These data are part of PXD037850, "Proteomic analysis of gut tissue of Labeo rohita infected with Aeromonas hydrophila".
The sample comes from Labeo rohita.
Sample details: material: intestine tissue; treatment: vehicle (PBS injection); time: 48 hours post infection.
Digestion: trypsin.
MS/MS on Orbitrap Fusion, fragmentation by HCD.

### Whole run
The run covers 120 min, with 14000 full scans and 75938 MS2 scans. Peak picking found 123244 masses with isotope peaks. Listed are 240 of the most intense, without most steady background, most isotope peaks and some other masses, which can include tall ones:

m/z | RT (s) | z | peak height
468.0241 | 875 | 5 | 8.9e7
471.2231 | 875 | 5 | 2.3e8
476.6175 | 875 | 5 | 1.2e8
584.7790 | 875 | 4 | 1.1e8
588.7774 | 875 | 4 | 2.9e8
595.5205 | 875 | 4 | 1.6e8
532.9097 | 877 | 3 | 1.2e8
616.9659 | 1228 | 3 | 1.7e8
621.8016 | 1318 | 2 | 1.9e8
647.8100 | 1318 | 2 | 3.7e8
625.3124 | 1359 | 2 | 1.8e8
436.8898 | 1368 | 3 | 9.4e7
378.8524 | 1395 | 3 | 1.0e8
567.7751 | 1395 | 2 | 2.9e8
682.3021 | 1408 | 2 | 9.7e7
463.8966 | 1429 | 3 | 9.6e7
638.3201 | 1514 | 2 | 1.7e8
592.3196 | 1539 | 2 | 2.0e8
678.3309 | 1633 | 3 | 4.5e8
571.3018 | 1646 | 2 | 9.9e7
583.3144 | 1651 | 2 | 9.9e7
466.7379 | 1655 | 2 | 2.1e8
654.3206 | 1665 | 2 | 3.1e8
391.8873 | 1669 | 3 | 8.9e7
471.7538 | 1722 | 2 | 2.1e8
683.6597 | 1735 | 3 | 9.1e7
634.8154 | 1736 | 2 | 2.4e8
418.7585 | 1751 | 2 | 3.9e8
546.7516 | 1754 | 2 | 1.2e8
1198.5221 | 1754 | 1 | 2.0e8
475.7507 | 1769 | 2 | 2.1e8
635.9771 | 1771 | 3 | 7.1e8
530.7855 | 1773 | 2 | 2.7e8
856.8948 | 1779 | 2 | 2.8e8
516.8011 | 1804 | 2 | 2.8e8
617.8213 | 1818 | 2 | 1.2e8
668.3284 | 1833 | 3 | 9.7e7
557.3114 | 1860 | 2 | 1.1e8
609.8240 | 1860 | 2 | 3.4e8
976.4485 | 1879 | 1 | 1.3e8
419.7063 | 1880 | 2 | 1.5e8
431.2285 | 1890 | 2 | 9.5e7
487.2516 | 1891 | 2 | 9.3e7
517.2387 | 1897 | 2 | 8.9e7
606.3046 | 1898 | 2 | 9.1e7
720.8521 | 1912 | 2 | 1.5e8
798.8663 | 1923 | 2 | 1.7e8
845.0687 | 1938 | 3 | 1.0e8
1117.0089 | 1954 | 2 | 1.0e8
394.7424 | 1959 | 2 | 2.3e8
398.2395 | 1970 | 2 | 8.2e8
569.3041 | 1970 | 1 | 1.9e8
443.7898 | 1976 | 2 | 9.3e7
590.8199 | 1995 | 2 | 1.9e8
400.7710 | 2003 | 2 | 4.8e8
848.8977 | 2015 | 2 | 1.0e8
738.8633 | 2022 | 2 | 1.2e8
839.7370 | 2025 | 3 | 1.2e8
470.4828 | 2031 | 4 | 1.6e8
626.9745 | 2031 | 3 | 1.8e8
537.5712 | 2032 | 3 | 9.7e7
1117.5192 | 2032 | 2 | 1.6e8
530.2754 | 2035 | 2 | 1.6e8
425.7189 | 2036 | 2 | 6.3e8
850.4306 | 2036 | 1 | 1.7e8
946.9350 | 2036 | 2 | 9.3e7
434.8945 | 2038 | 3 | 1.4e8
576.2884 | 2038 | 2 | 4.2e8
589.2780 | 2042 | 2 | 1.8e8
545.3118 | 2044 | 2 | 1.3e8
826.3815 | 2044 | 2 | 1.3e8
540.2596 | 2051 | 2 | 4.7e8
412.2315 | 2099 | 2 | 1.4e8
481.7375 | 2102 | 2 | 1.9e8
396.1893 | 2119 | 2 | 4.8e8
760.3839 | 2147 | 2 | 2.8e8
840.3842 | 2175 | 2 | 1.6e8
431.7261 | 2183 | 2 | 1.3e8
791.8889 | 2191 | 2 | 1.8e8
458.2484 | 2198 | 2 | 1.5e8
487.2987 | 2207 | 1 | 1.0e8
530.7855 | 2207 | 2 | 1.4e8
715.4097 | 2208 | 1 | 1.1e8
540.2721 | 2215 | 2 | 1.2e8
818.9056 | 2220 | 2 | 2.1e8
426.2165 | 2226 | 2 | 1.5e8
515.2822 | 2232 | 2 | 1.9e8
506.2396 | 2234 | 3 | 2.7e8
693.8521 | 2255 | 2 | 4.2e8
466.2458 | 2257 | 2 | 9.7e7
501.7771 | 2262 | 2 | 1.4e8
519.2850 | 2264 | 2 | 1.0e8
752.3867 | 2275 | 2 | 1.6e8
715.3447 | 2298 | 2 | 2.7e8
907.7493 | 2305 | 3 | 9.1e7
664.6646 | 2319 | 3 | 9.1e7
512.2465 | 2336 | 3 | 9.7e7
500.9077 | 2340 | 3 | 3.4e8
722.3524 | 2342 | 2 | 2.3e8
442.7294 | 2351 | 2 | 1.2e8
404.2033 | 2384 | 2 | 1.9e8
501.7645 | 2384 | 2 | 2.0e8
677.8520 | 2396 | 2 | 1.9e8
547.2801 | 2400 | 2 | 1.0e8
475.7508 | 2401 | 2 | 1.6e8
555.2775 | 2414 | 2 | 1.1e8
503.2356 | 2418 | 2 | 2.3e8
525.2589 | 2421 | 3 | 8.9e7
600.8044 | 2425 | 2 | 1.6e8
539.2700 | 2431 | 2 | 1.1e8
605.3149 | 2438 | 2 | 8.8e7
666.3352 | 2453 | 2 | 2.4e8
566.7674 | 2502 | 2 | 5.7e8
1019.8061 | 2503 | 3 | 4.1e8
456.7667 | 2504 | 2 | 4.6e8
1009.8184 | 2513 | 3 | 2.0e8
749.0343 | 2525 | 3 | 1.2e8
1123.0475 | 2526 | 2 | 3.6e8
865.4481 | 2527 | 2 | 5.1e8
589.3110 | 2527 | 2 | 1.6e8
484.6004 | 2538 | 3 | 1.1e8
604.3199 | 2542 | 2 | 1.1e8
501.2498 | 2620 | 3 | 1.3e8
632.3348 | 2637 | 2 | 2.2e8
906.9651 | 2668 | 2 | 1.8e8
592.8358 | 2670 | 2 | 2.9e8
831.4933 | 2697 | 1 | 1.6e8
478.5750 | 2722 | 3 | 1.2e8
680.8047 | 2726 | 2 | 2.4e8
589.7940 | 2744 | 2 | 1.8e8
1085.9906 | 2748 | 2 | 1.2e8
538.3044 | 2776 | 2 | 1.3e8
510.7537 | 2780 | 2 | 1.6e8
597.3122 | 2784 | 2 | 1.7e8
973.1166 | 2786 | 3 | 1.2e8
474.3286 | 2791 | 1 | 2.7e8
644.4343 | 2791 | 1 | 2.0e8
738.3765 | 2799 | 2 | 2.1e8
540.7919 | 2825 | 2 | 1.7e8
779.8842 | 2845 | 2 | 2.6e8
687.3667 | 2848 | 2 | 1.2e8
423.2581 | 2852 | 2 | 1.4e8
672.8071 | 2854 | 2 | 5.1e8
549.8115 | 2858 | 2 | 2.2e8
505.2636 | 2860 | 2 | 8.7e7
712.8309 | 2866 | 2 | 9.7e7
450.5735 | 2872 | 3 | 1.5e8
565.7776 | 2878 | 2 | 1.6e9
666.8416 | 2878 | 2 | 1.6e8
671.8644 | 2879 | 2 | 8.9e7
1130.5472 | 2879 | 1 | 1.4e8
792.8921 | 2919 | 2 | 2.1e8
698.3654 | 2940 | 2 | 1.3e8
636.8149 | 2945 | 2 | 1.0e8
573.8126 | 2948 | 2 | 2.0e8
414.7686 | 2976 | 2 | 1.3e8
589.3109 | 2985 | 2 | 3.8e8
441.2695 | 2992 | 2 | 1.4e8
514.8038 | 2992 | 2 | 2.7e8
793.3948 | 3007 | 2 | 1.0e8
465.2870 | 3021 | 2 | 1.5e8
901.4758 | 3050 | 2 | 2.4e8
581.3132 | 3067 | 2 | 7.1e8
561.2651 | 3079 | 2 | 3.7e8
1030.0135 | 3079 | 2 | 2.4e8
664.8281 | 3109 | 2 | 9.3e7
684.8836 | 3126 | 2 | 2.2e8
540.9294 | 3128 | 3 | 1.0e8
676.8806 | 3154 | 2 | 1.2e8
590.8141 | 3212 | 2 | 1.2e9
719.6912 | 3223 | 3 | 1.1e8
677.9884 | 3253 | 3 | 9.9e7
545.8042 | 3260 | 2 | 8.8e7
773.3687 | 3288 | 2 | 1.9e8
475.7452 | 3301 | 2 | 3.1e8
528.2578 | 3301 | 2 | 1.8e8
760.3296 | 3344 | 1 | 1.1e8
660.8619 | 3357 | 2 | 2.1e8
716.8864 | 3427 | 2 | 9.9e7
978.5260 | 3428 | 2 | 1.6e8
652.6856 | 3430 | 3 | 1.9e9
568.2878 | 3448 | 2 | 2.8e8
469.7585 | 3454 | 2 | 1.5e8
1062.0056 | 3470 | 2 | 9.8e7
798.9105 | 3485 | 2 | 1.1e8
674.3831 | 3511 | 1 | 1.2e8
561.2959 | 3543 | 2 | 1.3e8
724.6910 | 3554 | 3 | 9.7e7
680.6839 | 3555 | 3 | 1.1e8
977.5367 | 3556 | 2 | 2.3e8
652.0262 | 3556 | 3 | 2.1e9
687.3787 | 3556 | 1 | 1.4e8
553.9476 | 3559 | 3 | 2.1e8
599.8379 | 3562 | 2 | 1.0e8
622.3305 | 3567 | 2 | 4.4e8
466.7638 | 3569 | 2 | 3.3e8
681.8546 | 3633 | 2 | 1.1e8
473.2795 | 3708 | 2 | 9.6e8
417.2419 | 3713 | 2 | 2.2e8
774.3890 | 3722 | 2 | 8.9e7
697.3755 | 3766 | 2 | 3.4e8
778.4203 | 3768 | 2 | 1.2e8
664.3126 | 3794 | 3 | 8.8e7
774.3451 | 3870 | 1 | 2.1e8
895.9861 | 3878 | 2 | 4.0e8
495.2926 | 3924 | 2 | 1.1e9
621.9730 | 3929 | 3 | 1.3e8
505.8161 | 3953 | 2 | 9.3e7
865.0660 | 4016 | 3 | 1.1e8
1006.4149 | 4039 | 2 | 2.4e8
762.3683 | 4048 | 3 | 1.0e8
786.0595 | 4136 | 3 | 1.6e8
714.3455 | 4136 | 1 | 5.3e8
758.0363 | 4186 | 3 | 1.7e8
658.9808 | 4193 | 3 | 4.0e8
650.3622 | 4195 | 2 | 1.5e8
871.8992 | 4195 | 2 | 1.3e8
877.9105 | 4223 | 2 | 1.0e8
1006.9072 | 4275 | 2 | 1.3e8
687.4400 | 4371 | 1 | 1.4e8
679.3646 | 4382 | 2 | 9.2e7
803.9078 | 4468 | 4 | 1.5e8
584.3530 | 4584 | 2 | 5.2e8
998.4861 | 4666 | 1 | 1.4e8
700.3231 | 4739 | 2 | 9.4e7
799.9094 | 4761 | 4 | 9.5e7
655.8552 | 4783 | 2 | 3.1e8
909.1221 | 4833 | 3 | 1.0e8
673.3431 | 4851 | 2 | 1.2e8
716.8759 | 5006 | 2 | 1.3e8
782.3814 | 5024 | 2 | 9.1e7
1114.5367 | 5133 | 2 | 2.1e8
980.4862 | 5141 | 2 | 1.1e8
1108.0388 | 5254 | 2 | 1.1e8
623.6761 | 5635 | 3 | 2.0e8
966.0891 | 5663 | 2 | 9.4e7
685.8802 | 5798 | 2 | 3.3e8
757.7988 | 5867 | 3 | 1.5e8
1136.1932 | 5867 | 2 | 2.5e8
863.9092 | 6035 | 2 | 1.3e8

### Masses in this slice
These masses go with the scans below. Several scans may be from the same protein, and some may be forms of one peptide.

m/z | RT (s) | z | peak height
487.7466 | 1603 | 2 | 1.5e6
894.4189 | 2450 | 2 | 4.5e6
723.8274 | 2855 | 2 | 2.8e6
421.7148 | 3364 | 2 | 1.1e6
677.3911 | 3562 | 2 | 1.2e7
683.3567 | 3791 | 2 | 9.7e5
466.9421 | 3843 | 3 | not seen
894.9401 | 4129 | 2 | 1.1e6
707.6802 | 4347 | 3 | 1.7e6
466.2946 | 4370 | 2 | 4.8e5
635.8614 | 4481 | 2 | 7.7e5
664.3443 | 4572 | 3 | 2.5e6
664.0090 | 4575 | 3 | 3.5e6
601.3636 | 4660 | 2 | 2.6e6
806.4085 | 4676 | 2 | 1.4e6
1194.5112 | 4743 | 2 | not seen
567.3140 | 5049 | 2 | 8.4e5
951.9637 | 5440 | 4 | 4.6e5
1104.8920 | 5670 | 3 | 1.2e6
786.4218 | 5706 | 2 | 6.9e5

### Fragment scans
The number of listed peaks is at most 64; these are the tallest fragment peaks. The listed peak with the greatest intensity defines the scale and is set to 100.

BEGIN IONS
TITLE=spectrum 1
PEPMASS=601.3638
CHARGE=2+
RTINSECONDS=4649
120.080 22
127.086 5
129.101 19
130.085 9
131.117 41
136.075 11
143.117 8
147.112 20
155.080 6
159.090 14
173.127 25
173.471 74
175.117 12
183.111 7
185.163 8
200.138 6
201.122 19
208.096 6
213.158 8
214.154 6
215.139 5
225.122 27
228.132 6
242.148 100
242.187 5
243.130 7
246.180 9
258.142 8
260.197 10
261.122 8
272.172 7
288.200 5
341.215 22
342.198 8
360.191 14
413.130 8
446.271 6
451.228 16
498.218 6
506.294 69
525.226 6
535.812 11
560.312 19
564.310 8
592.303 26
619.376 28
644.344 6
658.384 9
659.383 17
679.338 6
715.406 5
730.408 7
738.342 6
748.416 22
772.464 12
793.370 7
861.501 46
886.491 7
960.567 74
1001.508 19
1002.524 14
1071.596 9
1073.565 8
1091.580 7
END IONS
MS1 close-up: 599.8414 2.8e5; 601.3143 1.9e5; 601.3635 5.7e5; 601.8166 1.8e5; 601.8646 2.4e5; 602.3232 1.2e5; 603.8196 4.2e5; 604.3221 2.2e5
Interpretation: LQVLELPYVK (secure)
Annotated peaks: 129.101 is y1-H2O, 130.085 is y1-NH3, 136.075 is imm. Y, 147.112 is y1, 185.163 is internal VL-CO, 200.138 is internal QV-CO, 213.158 is internal VL, 214.154 is a2, 215.139 is internal LE-CO, 225.122 is b2-NH3, 228.132 is internal QV, 242.148 is b2, 243.130 is internal LE, 246.180 is y2, 261.122 is internal PY, 341.215 is b3, 342.198 is internal VLE, 360.191 is internal PYV, 506.294 is y4, 535.812 is y9-H2O++, 619.376 is y5, 730.408 is y6-H2O, 748.416 is y6, 861.501 is y7, 960.567 is y8, 1071.596 is y9-NH3
Likely also present: QADDIVNWLK, 2+, precursor 601.31. Ions: 260.197 is y2, 446.271 is y3, 560.312 is y4, 659.383 is y5, 772.464 is y6, 1002.524 is y8

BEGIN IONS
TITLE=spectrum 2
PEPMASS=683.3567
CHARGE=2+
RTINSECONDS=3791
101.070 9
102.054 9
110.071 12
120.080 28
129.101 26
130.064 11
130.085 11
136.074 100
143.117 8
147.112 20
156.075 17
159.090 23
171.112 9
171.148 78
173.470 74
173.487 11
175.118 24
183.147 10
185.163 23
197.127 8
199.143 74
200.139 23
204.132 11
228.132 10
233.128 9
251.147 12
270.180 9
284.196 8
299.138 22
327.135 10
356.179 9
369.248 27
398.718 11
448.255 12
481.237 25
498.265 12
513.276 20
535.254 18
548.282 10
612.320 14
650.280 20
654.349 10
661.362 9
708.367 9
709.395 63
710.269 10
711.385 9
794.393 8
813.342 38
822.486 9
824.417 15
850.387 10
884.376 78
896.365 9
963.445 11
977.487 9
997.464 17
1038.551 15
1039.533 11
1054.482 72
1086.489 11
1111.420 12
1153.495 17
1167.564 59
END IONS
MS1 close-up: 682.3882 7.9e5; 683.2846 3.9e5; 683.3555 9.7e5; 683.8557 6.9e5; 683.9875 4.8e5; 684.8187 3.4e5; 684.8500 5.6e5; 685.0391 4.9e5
Interpretation: VVIGIAYDC(+57.02)VEK (secure)
Annotated peaks: 102.054 is imm. E, 129.101 is y1-H2O, 130.085 is y1-NH3, 136.074 is imm. Y, 143.117 is internal IG-CO, 147.112 is y1, 171.112 is internal IG, 171.148 is a2, 199.143 is b2, 270.180 is internal VIG, 284.196 is internal IGI, 369.248 is b4, 535.254 is y4, 650.280 is y5, 813.342 is y6, 884.376 is y7, 997.464 is y8, 1054.482 is y9, 1167.564 is y10

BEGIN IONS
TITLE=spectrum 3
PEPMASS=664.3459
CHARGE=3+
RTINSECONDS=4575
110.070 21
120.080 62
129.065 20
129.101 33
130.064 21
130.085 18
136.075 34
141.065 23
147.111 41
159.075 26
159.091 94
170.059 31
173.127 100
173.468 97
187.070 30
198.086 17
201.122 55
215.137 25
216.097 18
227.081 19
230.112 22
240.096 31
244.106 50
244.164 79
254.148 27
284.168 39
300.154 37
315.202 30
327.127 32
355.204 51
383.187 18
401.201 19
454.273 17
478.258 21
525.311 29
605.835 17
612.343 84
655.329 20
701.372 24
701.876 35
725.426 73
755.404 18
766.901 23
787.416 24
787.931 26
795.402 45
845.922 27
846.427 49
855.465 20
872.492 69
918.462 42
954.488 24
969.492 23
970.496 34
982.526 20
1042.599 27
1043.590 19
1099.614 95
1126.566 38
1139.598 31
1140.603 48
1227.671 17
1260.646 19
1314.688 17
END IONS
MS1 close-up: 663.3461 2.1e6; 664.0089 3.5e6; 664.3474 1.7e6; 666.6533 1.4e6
Interpretation: ADLTGMSSQGGLFLSAVAHK selected as M+1 (probable)
Annotated peaks: 110.070 is imm. H, 120.080 is imm. F, 129.101 is y1-H2O, 130.085 is y1-NH3, 147.111 is y1, 159.075 is a2, 173.127 is internal LS-CO, 187.070 is b2, 198.086 is internal SQ-H2O, 201.122 is internal LS, 215.137 is internal LT, 216.097 is internal SQ, 284.168 is y2, 300.154 is b3, 355.204 is y3, 383.187 is b4-H2O, 401.201 is b4, 454.273 is y4, 525.311 is y5, 605.835 is y12-NH3++, 612.343 is y6, 701.372 is y14++, 701.876 is y14++ isotope, 725.426 is y7, 766.901 is y15++, 795.402 is y16++, 845.922 is y17++, 846.427 is y17++ isotope, 855.465 is y8-NH3, 872.492 is y8, 1042.599 is y10, 1099.614 is y11, 1227.671 is y12, 1314.688 is y13

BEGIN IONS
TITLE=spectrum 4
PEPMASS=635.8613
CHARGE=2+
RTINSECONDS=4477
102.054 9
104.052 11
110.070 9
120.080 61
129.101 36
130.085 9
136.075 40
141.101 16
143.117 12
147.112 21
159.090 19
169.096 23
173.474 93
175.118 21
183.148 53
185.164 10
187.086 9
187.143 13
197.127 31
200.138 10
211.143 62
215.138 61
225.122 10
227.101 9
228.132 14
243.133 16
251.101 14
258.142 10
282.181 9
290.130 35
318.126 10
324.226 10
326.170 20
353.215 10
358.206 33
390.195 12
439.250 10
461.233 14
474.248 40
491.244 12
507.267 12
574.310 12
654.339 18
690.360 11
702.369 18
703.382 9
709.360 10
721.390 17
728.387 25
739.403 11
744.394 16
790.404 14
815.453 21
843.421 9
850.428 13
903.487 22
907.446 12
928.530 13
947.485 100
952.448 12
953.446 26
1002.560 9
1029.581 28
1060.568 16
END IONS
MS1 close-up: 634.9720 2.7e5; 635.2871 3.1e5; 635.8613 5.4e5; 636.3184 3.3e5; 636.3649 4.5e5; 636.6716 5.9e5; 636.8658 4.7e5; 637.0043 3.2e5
Interpretation: LPLPETIGGFAR (secure)
Annotated peaks: 102.054 is imm. E, 120.080 is imm. F, 175.118 is y1, 183.148 is a2, 211.143 is b2, 228.132 is internal IGG, 324.226 is b3, 474.248 is y9++, 507.267 is y5, 703.382 is y7-H2O, 721.390 is y7, 850.428 is y8, 947.485 is y9, 1060.568 is y10

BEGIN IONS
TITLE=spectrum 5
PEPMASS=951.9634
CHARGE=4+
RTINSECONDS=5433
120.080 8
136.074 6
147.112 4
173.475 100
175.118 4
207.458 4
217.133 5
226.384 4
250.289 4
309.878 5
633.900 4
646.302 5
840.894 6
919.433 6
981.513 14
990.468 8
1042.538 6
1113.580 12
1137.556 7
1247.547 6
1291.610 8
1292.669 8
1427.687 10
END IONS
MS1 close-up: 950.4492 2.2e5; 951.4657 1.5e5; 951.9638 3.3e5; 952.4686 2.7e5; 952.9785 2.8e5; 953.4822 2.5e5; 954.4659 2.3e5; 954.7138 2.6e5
Interpretation: unidentified

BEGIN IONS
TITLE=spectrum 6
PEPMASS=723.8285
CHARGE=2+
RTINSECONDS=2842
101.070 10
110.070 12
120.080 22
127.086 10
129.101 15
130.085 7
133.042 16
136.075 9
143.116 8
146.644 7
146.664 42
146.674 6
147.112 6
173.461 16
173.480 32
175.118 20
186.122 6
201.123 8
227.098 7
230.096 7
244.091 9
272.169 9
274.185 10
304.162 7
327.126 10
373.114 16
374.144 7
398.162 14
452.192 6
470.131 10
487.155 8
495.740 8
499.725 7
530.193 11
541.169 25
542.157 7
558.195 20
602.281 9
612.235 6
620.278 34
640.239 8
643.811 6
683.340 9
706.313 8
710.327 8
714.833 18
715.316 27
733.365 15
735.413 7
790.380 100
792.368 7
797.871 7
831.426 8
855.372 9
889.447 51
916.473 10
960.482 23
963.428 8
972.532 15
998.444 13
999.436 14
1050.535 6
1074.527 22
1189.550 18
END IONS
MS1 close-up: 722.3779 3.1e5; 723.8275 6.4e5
Interpretation: C(+57.02)PDNAVGLGC(+57.02)VER (secure)
Annotated peaks: 133.042 is a1, 175.118 is y1, 230.096 is a2, 304.162 is y2, 327.126 is internal PDN, 373.114 is b3, 398.162 is internal PDNA, 470.131 is b4-NH3, 487.155 is b4, 541.169 is b5-NH3, 558.195 is b5, 620.278 is y5, 640.239 is b6-NH3, 643.811 is y12++, 715.316 is precursor-NH3++, 733.365 is y6, 790.380 is y7, 889.447 is y8, 960.482 is y9, 1074.527 is y10, 1189.550 is y11

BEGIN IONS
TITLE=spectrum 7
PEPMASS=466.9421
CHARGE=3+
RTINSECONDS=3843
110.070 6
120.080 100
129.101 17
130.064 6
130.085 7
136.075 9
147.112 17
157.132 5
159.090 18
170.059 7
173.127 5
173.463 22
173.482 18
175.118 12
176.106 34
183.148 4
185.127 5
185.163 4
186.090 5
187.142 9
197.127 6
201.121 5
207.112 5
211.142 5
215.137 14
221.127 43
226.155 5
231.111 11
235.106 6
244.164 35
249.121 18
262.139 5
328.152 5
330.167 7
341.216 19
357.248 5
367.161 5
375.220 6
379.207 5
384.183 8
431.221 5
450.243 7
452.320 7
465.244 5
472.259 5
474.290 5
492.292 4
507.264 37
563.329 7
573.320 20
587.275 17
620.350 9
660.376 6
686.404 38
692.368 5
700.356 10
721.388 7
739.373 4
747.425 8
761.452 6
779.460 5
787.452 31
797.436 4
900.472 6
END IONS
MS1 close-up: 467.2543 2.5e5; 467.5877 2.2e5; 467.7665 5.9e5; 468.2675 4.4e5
Relative to scan 4, the neutral mass is about 128.10 Da heavier. The peaks in common include scan 4's y1, y5 and y7. Moved by the same mass: that scan's b3 to 452.320 (b4 here).
Interpretation: KLPLPETIGGFAR (probable)
Annotated peaks: 120.080 is imm. F, 175.118 is y1, 450.243 is y4, 452.320 is b4, 465.244 is y9-H2O++, 507.264 is y5, 620.350 is y6, 721.388 is y7, 761.452 is b7-H2O, 779.460 is b7

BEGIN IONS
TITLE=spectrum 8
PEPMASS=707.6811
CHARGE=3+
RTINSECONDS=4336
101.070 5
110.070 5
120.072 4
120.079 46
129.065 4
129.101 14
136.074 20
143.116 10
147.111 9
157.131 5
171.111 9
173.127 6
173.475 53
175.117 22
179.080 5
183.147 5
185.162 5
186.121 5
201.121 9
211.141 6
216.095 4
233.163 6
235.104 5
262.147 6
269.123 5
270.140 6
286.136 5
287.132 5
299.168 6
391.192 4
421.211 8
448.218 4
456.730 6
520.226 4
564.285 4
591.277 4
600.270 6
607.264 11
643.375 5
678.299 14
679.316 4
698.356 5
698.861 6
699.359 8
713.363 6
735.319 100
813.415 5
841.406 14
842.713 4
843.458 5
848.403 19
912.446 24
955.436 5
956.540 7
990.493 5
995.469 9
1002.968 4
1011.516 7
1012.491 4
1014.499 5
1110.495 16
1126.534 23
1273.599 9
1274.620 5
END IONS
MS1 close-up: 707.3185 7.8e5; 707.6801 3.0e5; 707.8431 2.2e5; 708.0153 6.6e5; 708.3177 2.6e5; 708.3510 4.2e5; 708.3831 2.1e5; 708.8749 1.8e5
Interpretation: LYHADLQAVDFIGASEESR (secure)
Annotated peaks: 101.070 is imm. Q, 110.070 is imm. H, 120.079 is imm. F, 129.065 is internal GA, 136.074 is imm. Y, 143.116 is internal AV-CO, 171.111 is internal AV, 175.117 is y1, 216.095 is internal GAS, 262.147 is y2, 286.136 is internal AVD, 299.168 is internal QAV, 391.192 is y3, 421.211 is b7++, 448.218 is b8-NH3++, 456.730 is b8++, 520.226 is y4, 600.270 is b5, 607.264 is y5, 678.299 is y6, 713.363 is b6, 735.319 is y7, 813.415 is a7, 841.406 is b7, 848.403 is y8, 912.446 is b8, 995.469 is y9, 1011.516 is b9, 1110.495 is y10, 1126.534 is b10, 1273.599 is b11

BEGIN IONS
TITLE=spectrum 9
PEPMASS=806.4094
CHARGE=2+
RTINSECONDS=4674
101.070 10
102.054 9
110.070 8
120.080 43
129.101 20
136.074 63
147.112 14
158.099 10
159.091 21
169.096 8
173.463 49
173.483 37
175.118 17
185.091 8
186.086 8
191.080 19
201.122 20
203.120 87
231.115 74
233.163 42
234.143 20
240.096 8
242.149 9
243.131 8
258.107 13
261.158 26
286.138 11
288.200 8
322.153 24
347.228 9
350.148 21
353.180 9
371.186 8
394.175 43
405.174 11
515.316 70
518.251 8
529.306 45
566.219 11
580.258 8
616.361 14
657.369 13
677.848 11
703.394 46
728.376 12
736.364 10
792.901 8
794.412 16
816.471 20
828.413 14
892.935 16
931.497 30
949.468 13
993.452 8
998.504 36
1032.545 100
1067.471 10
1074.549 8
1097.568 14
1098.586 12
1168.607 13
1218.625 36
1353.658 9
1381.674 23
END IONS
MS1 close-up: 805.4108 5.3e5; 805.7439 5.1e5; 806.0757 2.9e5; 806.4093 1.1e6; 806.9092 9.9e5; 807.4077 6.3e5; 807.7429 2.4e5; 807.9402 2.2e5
Interpretation: MVYWTDISTPAISK (secure)
Annotated peaks: 129.101 is y1-H2O, 136.074 is imm. Y, 147.112 is y1, 159.091 is imm. W, 169.096 is internal PA, 201.122 is internal IS, 203.120 is a2, 231.115 is b2, 234.143 is y2, 286.138 is internal STP, 322.153 is internal YW-CO, 347.228 is y3, 350.148 is internal YW, 394.175 is b3, 515.316 is y5, 566.219 is internal YWTD, 580.258 is b4, 616.361 is y6, 703.394 is y7, 816.471 is y8, 931.497 is y9, 1032.545 is y10, 1218.625 is y11, 1381.674 is y12
Likely also present: LFEQLEAETGQAVGFHQPGSIR, 3+, precursor 805.41. Ions: 175.118 is y1, 261.158 is b2, 288.200 is y2, 529.306 is y5, 998.504 is y9, 1097.568 is y10, 1168.607 is y11

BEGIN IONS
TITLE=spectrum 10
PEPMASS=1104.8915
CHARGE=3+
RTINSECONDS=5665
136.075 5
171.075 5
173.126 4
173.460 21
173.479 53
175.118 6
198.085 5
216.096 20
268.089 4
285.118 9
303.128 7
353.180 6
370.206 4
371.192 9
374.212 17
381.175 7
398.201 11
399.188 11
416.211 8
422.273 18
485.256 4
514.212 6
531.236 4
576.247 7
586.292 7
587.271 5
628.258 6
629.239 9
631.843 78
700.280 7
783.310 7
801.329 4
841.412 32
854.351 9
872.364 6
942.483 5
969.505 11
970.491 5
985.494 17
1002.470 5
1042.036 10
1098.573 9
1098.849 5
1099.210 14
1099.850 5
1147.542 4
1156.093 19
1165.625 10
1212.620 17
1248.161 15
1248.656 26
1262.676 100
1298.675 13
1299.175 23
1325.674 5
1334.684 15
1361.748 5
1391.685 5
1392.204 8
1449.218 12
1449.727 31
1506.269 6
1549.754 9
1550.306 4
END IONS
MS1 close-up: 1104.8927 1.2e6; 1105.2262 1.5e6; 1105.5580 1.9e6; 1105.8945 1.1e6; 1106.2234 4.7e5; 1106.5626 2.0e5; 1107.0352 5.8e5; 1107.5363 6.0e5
Interpretation: QSSIDDATALDLLSSEFSAVPPVKPSAPDAQR (secure)
Annotated peaks: 175.118 is y1, 198.085 is b2-H2O, 216.096 is b2, 285.118 is b3-H2O, 303.128 is b3, 353.180 is internal PSAP, 374.212 is y3, 398.201 is b4-H2O, 399.188 is b4-NH3, 416.211 is b4, 422.273 is internal PPVK, 485.256 is y9++, 514.212 is b5-NH3, 531.236 is b5, 586.292 is y5, 628.258 is b6-H2O, 629.239 is b6-NH3, 631.843 is y12++, 700.280 is b7-NH3, 841.412 is y8, 872.364 is b9-NH3, 969.505 is y9, 985.494 is y19++, 1002.470 is b10, 1042.036 is y20++, 1098.573 is y21++, 1099.210 is precursor-NH3+++, 1156.093 is y22++, 1165.625 is y11, 1248.161 is y24++, 1248.656 is y24++ isotope, 1262.676 is y12, 1298.675 is y25++, 1299.175 is y25++ isotope, 1361.748 is y13, 1449.218 is y28++, 1449.727 is y28++ isotope

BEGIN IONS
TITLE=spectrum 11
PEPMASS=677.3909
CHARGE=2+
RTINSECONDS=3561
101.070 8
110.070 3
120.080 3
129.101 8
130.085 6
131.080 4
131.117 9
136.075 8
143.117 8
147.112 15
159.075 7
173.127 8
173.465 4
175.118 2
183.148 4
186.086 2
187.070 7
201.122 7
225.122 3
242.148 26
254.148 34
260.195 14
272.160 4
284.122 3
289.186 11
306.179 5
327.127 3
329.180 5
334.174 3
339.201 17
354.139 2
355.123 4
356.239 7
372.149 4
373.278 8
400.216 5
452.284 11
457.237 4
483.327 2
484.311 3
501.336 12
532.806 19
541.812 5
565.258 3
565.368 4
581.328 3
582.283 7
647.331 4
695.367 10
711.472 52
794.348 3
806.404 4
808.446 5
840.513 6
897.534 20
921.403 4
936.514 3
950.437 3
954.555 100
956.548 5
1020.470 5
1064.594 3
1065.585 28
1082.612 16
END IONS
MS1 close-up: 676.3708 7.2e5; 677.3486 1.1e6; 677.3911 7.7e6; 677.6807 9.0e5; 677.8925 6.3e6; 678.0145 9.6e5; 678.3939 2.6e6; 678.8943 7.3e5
Interpretation: ASLQGGEPIQIIK (secure)
Annotated peaks: 101.070 is imm. Q, 129.101 is y1-H2O, 130.085 is y1-NH3, 131.080 is a2, 147.112 is y1, 159.075 is b2, 173.127 is internal SL-CO, 186.086 is internal QG, 187.070 is internal GE, 201.122 is internal SL, 242.148 is internal LQ, 254.148 is b3-H2O, 260.195 is y2, 272.160 is b3, 284.122 is internal GEP, 329.180 is internal SLQ, 339.201 is internal PIQ, 356.239 is y6++, 372.149 is internal QGGE, 373.278 is y3, 400.216 is b4, 452.284 is internal PIQI, 457.237 is b5, 483.327 is y4-H2O, 484.311 is y4-NH3, 501.336 is y4, 532.806 is y10-H2O++, 541.812 is y10++, 565.368 is internal PIQII, 711.472 is y6, 840.513 is y7, 897.534 is y8, 954.555 is y9, 1064.594 is y10-H2O, 1065.585 is y10-NH3, 1082.612 is y10

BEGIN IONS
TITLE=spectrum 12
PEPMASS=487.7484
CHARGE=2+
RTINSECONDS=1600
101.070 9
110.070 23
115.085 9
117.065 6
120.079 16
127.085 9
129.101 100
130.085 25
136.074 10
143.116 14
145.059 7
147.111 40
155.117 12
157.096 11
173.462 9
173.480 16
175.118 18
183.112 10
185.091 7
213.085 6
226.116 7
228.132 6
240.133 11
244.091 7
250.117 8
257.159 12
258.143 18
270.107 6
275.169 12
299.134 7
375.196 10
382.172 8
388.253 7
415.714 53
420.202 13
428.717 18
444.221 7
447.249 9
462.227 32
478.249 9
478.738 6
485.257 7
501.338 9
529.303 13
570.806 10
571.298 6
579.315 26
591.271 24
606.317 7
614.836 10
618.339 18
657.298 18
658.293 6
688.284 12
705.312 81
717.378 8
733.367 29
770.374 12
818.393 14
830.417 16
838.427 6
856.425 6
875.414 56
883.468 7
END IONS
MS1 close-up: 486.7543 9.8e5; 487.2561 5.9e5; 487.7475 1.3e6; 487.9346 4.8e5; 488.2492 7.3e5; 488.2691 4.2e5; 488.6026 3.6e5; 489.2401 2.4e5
Interpretation: VGINESAER (secure)
Annotated peaks: 129.101 is a2, 157.096 is b2, 175.118 is y1, 375.196 is y3, 444.221 is y4-H2O, 462.227 is y4, 478.738 is precursor-H2O++, 591.271 is y5, 688.284 is y6-NH3, 705.312 is y6, 818.393 is y7, 875.414 is y8

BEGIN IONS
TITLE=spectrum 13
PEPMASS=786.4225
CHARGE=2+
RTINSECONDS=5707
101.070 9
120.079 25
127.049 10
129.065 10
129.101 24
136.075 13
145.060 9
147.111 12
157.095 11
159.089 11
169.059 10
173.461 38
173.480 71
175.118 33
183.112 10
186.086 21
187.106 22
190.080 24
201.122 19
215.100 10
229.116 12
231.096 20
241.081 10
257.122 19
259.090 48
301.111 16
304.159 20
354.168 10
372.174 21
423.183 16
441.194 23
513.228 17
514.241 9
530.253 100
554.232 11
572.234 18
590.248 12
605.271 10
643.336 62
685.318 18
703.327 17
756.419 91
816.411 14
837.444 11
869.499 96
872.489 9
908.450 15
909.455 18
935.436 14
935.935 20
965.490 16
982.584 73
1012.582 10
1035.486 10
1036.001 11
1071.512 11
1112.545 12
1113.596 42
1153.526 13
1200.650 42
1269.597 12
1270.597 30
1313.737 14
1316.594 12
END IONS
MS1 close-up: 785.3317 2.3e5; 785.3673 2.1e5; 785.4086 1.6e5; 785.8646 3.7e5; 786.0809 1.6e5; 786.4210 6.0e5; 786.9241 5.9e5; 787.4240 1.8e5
Interpretation: EELSMLILLPEER (secure)
Annotated peaks: 175.118 is y1, 183.112 is internal LS-H2O, 201.122 is internal LS, 231.096 is a2, 241.081 is b2-H2O, 259.090 is b2, 304.159 is y2, 372.174 is b3, 441.194 is b4-H2O, 513.228 is y4-NH3, 530.253 is y4, 572.234 is b5-H2O, 590.248 is b5, 643.336 is y5, 685.318 is b6-H2O, 703.327 is b6, 756.419 is y6, 816.411 is b7, 869.499 is y7, 982.584 is y8, 1200.650 is y10, 1313.737 is y11

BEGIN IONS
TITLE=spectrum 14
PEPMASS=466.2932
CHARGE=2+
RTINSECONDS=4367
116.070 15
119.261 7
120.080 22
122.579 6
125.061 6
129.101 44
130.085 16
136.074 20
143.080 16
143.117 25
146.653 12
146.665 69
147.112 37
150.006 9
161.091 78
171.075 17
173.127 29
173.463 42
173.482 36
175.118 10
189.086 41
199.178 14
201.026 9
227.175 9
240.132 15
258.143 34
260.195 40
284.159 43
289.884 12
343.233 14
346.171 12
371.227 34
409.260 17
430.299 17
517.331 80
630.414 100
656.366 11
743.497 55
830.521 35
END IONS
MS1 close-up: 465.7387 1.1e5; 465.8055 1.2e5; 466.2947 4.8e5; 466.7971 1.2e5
Interpretation: TSLLSGLLK (secure)
Annotated peaks: 129.101 is y1-H2O, 130.085 is y1-NH3, 147.112 is y1, 161.091 is a2, 171.075 is b2-H2O, 189.086 is b2, 199.178 is internal LL-CO, 227.175 is internal LL, 240.132 is internal LSG-H2O, 258.143 is internal LSG, 260.195 is y2, 284.159 is b3-H2O, 371.227 is internal LLSG, 430.299 is y4, 517.331 is y5, 630.414 is y6, 743.497 is y7, 830.521 is y8

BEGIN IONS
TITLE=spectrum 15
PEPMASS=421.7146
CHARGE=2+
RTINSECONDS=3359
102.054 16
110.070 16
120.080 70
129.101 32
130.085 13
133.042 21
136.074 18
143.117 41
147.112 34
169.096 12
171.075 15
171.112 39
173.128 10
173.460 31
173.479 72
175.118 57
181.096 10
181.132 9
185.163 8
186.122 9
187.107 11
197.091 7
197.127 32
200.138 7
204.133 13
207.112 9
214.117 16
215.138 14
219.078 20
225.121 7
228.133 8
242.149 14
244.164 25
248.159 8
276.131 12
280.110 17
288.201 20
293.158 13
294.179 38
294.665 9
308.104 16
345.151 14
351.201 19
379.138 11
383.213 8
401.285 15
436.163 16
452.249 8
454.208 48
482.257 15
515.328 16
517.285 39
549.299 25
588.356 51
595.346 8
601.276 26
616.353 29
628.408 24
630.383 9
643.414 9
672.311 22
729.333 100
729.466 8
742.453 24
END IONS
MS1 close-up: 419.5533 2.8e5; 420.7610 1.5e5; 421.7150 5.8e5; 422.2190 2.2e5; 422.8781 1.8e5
Interpretation: LGAFC(+57.02)FK (secure)
Annotated peaks: 120.080 is imm. F, 129.101 is y1-H2O, 130.085 is y1-NH3, 133.042 is imm. C(cam), 143.117 is a2, 147.112 is y1, 171.112 is b2, 242.149 is b3, 276.131 is internal GAF, 294.179 is y2, 379.138 is internal AFC(+57.02), 436.163 is internal GAFC(+57.02), 454.208 is y3, 601.276 is y4, 672.311 is y5, 729.333 is y6
Likely also present: RFVNVVPTFGK, 3+, precursor 421.91. Ions: 204.133 is y2, 351.201 is y3, 452.249 is y4, 517.285 is b4, 549.299 is y5, 616.353 is b5

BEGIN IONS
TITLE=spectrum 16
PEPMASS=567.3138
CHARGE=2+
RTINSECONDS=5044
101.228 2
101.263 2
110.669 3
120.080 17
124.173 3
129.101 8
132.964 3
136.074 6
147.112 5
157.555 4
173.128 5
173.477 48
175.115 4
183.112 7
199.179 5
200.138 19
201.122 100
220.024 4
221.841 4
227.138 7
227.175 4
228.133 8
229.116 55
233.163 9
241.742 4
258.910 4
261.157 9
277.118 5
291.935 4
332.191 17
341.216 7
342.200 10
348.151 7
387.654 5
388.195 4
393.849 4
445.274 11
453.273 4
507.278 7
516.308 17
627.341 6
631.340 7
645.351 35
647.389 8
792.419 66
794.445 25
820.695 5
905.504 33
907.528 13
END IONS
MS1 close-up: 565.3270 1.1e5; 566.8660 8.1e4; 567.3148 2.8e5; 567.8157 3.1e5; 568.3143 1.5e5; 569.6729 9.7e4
Interpretation: DLLFEALGQK (secure)
Annotated peaks: 120.080 is imm. F, 129.101 is y1-H2O, 147.112 is y1, 199.179 is internal LL-CO, 201.122 is a2, 227.175 is internal LL, 229.116 is b2, 233.163 is internal LF-CO, 261.157 is internal LF, 277.118 is internal FE, 332.191 is y3, 342.200 is b3, 348.151 is internal FEA, 388.195 is y7-NH3++, 445.274 is y4, 516.308 is y5, 627.341 is y6-H2O, 645.351 is y6, 792.419 is y7, 905.504 is y8

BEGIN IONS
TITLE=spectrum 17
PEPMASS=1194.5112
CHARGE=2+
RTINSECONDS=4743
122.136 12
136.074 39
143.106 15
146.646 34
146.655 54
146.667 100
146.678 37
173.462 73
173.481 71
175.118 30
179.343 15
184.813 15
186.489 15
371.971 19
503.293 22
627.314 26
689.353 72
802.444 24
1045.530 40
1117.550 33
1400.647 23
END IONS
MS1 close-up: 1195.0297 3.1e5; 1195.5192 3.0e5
Interpretation: AAYEDGFDQC(+57.02)DAGWIADQTVR (probable)
Annotated peaks: 136.074 is imm. Y, 175.118 is y1, 503.293 is y4, 689.353 is y6, 802.444 is y7, 1045.530 is y9

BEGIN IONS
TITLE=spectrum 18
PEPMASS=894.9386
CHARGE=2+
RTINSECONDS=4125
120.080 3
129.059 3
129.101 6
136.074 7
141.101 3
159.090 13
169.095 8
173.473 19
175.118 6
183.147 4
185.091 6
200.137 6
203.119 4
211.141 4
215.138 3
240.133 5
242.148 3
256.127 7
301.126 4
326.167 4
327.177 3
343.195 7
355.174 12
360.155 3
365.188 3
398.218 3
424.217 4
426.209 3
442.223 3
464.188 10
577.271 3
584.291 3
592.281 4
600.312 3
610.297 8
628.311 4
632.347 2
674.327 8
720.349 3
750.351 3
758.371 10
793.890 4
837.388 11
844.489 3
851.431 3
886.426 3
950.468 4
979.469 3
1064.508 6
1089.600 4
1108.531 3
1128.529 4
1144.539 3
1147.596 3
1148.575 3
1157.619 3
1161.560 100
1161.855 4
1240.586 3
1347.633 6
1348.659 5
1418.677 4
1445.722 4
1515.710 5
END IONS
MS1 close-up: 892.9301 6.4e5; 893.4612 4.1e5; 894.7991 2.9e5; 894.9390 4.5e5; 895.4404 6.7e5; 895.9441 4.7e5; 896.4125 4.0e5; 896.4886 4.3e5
Interpretation: TTAPAWPNLSTASVC(+57.02)GR (secure)
Annotated peaks: 141.101 is internal AP-CO, 159.090 is imm. W, 169.095 is internal AP, 175.118 is y1, 185.091 is b2-H2O, 240.133 is internal APA, 256.127 is b3-H2O, 355.174 is internal PAW, 424.217 is b5-H2O, 426.209 is internal APAW, 442.223 is b5, 600.312 is a6, 610.297 is b6-H2O, 628.311 is b6, 674.327 is y12++, 750.351 is y7, 758.371 is y14++, 793.890 is y15++, 837.388 is y8, 886.426 is precursor-NH3++, 950.468 is y9, 1064.508 is y10, 1144.539 is y11-NH3, 1161.560 is y11, 1347.633 is y12, 1418.677 is y13, 1515.710 is y14

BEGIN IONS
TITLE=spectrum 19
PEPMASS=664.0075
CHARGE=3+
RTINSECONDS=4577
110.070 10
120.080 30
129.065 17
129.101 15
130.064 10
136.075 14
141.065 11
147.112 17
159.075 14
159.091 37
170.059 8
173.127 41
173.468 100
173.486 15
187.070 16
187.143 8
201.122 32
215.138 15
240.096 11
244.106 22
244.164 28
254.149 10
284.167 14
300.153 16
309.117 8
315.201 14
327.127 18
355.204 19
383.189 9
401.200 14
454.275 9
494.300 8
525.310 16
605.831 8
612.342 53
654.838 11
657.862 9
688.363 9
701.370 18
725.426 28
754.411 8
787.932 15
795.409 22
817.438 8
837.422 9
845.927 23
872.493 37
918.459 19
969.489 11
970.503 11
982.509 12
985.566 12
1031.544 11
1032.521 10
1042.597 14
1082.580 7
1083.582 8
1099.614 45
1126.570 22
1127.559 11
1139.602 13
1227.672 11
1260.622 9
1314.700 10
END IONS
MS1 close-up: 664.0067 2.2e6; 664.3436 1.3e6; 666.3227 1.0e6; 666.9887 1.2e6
Interpretation: ADLTGMSSQGGLFLSAVAHK (secure)
Annotated peaks: 110.070 is imm. H, 120.080 is imm. F, 129.101 is y1-H2O, 147.112 is y1, 159.075 is a2, 173.127 is internal LS-CO, 187.070 is b2, 187.143 is internal LT-CO, 201.122 is internal LS, 215.138 is internal LT, 284.167 is y2, 300.153 is b3, 355.204 is y3, 383.189 is b4-H2O, 401.200 is b4, 454.275 is y4, 525.310 is y5, 605.831 is y12-NH3++, 612.342 is y6, 657.862 is y13++, 701.370 is y14++, 725.426 is y7, 795.409 is y16++, 837.422 is y17-NH3++, 845.927 is y17++, 872.493 is y8, 985.566 is y9, 1042.597 is y10, 1082.580 is y11-NH3, 1083.582 is y11-NH3 isotope, 1099.614 is y11, 1227.672 is y12, 1314.700 is y13

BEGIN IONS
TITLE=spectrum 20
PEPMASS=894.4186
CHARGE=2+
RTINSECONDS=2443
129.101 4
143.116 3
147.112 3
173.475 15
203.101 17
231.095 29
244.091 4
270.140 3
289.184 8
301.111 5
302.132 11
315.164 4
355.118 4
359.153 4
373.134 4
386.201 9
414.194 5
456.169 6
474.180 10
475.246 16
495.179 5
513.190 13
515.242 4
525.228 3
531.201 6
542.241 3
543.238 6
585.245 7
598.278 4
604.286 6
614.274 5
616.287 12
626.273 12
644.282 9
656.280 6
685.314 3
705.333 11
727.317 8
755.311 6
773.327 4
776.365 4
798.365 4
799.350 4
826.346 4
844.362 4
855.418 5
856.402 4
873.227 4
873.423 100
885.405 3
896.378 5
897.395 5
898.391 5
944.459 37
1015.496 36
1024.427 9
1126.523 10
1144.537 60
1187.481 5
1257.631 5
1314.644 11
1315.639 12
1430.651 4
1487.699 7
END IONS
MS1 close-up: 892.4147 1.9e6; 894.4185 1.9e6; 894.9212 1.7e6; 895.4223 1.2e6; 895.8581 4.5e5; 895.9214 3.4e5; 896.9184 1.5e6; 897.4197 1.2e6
Interpretation: TEAGDGIEAAPATEGEAAK (secure)
Annotated peaks: 129.101 is y1-H2O, 147.112 is y1, 203.101 is a2, 231.095 is b2, 244.091 is internal AGD, 270.140 is internal PAT, 289.184 is y3, 301.111 is internal AGDG, 302.132 is b3, 359.153 is b4, 373.134 is internal EAGD, 456.169 is b5-H2O, 474.180 is b5, 475.246 is y5, 513.190 is b6-H2O, 531.201 is b6, 585.245 is internal PATEGE, 604.286 is y6, 616.287 is a7, 626.273 is b7-H2O, 644.282 is b7, 705.333 is y7, 755.311 is b8-H2O, 773.327 is b8, 776.365 is y8, 826.346 is b9-H2O, 844.362 is b9, 855.418 is y9-H2O, 856.402 is y9-NH3, 873.423 is y9, 885.405 is precursor-H2O++, 897.395 is b10-H2O, 898.391 is b10-H2O isotope, 944.459 is y10, 1015.496 is y11, 1126.523 is y12-H2O, 1144.537 is y12, 1257.631 is y13, 1314.644 is y14, 1315.639 is y14 isotope

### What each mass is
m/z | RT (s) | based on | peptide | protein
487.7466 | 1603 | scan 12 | VGINESAER | Phenylalanine--tRNA ligase beta subunit (A0ABQ8M0N4)
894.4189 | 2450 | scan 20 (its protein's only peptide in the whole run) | TEAGDGIEAAPATEGEAAK | MARCKS-related-like protein (A0A498LVW9) (rests on one peptide)
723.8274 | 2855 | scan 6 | C(+57.02)PDNAVGLGC(+57.02)VER | Nidogen-1 (A0ABQ8M5G1)
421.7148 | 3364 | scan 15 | LGAFC(+57.02)FK | Versican core-like protein (A0A498NXE4)
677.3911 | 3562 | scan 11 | ASLQGGEPIQIIK | Nidogen-1 (A0ABQ8M5G1)
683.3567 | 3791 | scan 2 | VVIGIAYDC(+57.02)VEK | Nidogen-1 (A0ABQ8M5G1)
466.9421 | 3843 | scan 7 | KLPLPETIGGFAR | CDGSH iron-sulfur domain-containing protein 2 (A0ABQ8N0D2)
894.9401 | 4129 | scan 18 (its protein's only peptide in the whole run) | TTAPAWPNLSTASVC(+57.02)GR | Triokinase/FMN cyclase (A0A498MJD4) (rests on one peptide)
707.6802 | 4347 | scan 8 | LYHADLQAVDFIGASEESR | Leukocyte elastase inhibitor (A0A498NC80)
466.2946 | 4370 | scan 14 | TSLLSGLLK | Phenylalanine--tRNA ligase beta subunit (A0ABQ8M0N4)
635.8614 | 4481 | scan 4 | LPLPETIGGFAR | CDGSH iron-sulfur domain-containing protein 2 (A0ABQ8N0D2)
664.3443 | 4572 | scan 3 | ADLTGMSSQGGLFLSAVAHK selected as M+1 | Leukocyte elastase inhibitor (A0A498NC80)
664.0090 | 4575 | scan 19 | ADLTGMSSQGGLFLSAVAHK | Leukocyte elastase inhibitor (A0A498NC80)
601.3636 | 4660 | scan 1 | LQVLELPYVK | Leukocyte elastase inhibitor (A0A498NC80)
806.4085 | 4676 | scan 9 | MVYWTDISTPAISK | Nidogen-1 (A0ABQ8M5G1)
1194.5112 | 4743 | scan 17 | AAYEDGFDQC(+57.02)DAGWIADQTVR | Versican core-like protein (A0A498NXE4)
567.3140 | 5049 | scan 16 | DLLFEALGQK | Phenylalanine--tRNA ligase beta subunit (A0ABQ8M0N4)
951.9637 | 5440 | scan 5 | unknown | -
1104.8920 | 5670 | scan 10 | QSSIDDATALDLLSSEFSAVPPVKPSAPDAQR | Calpastatin (A0A498LJR2)
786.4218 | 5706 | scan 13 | EELSMLILLPEER | Leukocyte elastase inhibitor (A0A498NC80)

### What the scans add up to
- Scans 1, 3, 8, 13 and 19: 4 peptides of Leukocyte elastase inhibitor (ROHU_020623, A0A498NC80). These scans cover residues 111-129, 214-236 and 303-322 of its 717 residues.
- Scans 2, 6, 9 and 11: 4 peptides of Nidogen-1 (H4Q32_009617, A0ABQ8M5G1). These scans cover residues 874-912 and 1099-1111 of its 1115 residues.
- Scans 4 and 7: 2 peptides of CDGSH iron-sulfur domain-containing protein 2 (H4Q32_004968, A0ABQ8N0D2). These scans cover residues 20-32 of its 133 residues.
- Scans 12, 14 and 16: 3 peptides of Phenylalanine--tRNA ligase beta subunit (H4Q32_013395, A0ABQ8M0N4). These scans cover residues 9-18, 320-328 and 427-435 of its 563 residues.
- Scans 15 and 17: 2 peptides of Versican core-like protein (ROHU_002522, A0A498NXE4). These scans cover residues 158-178 and 312-318 of its 3870 residues.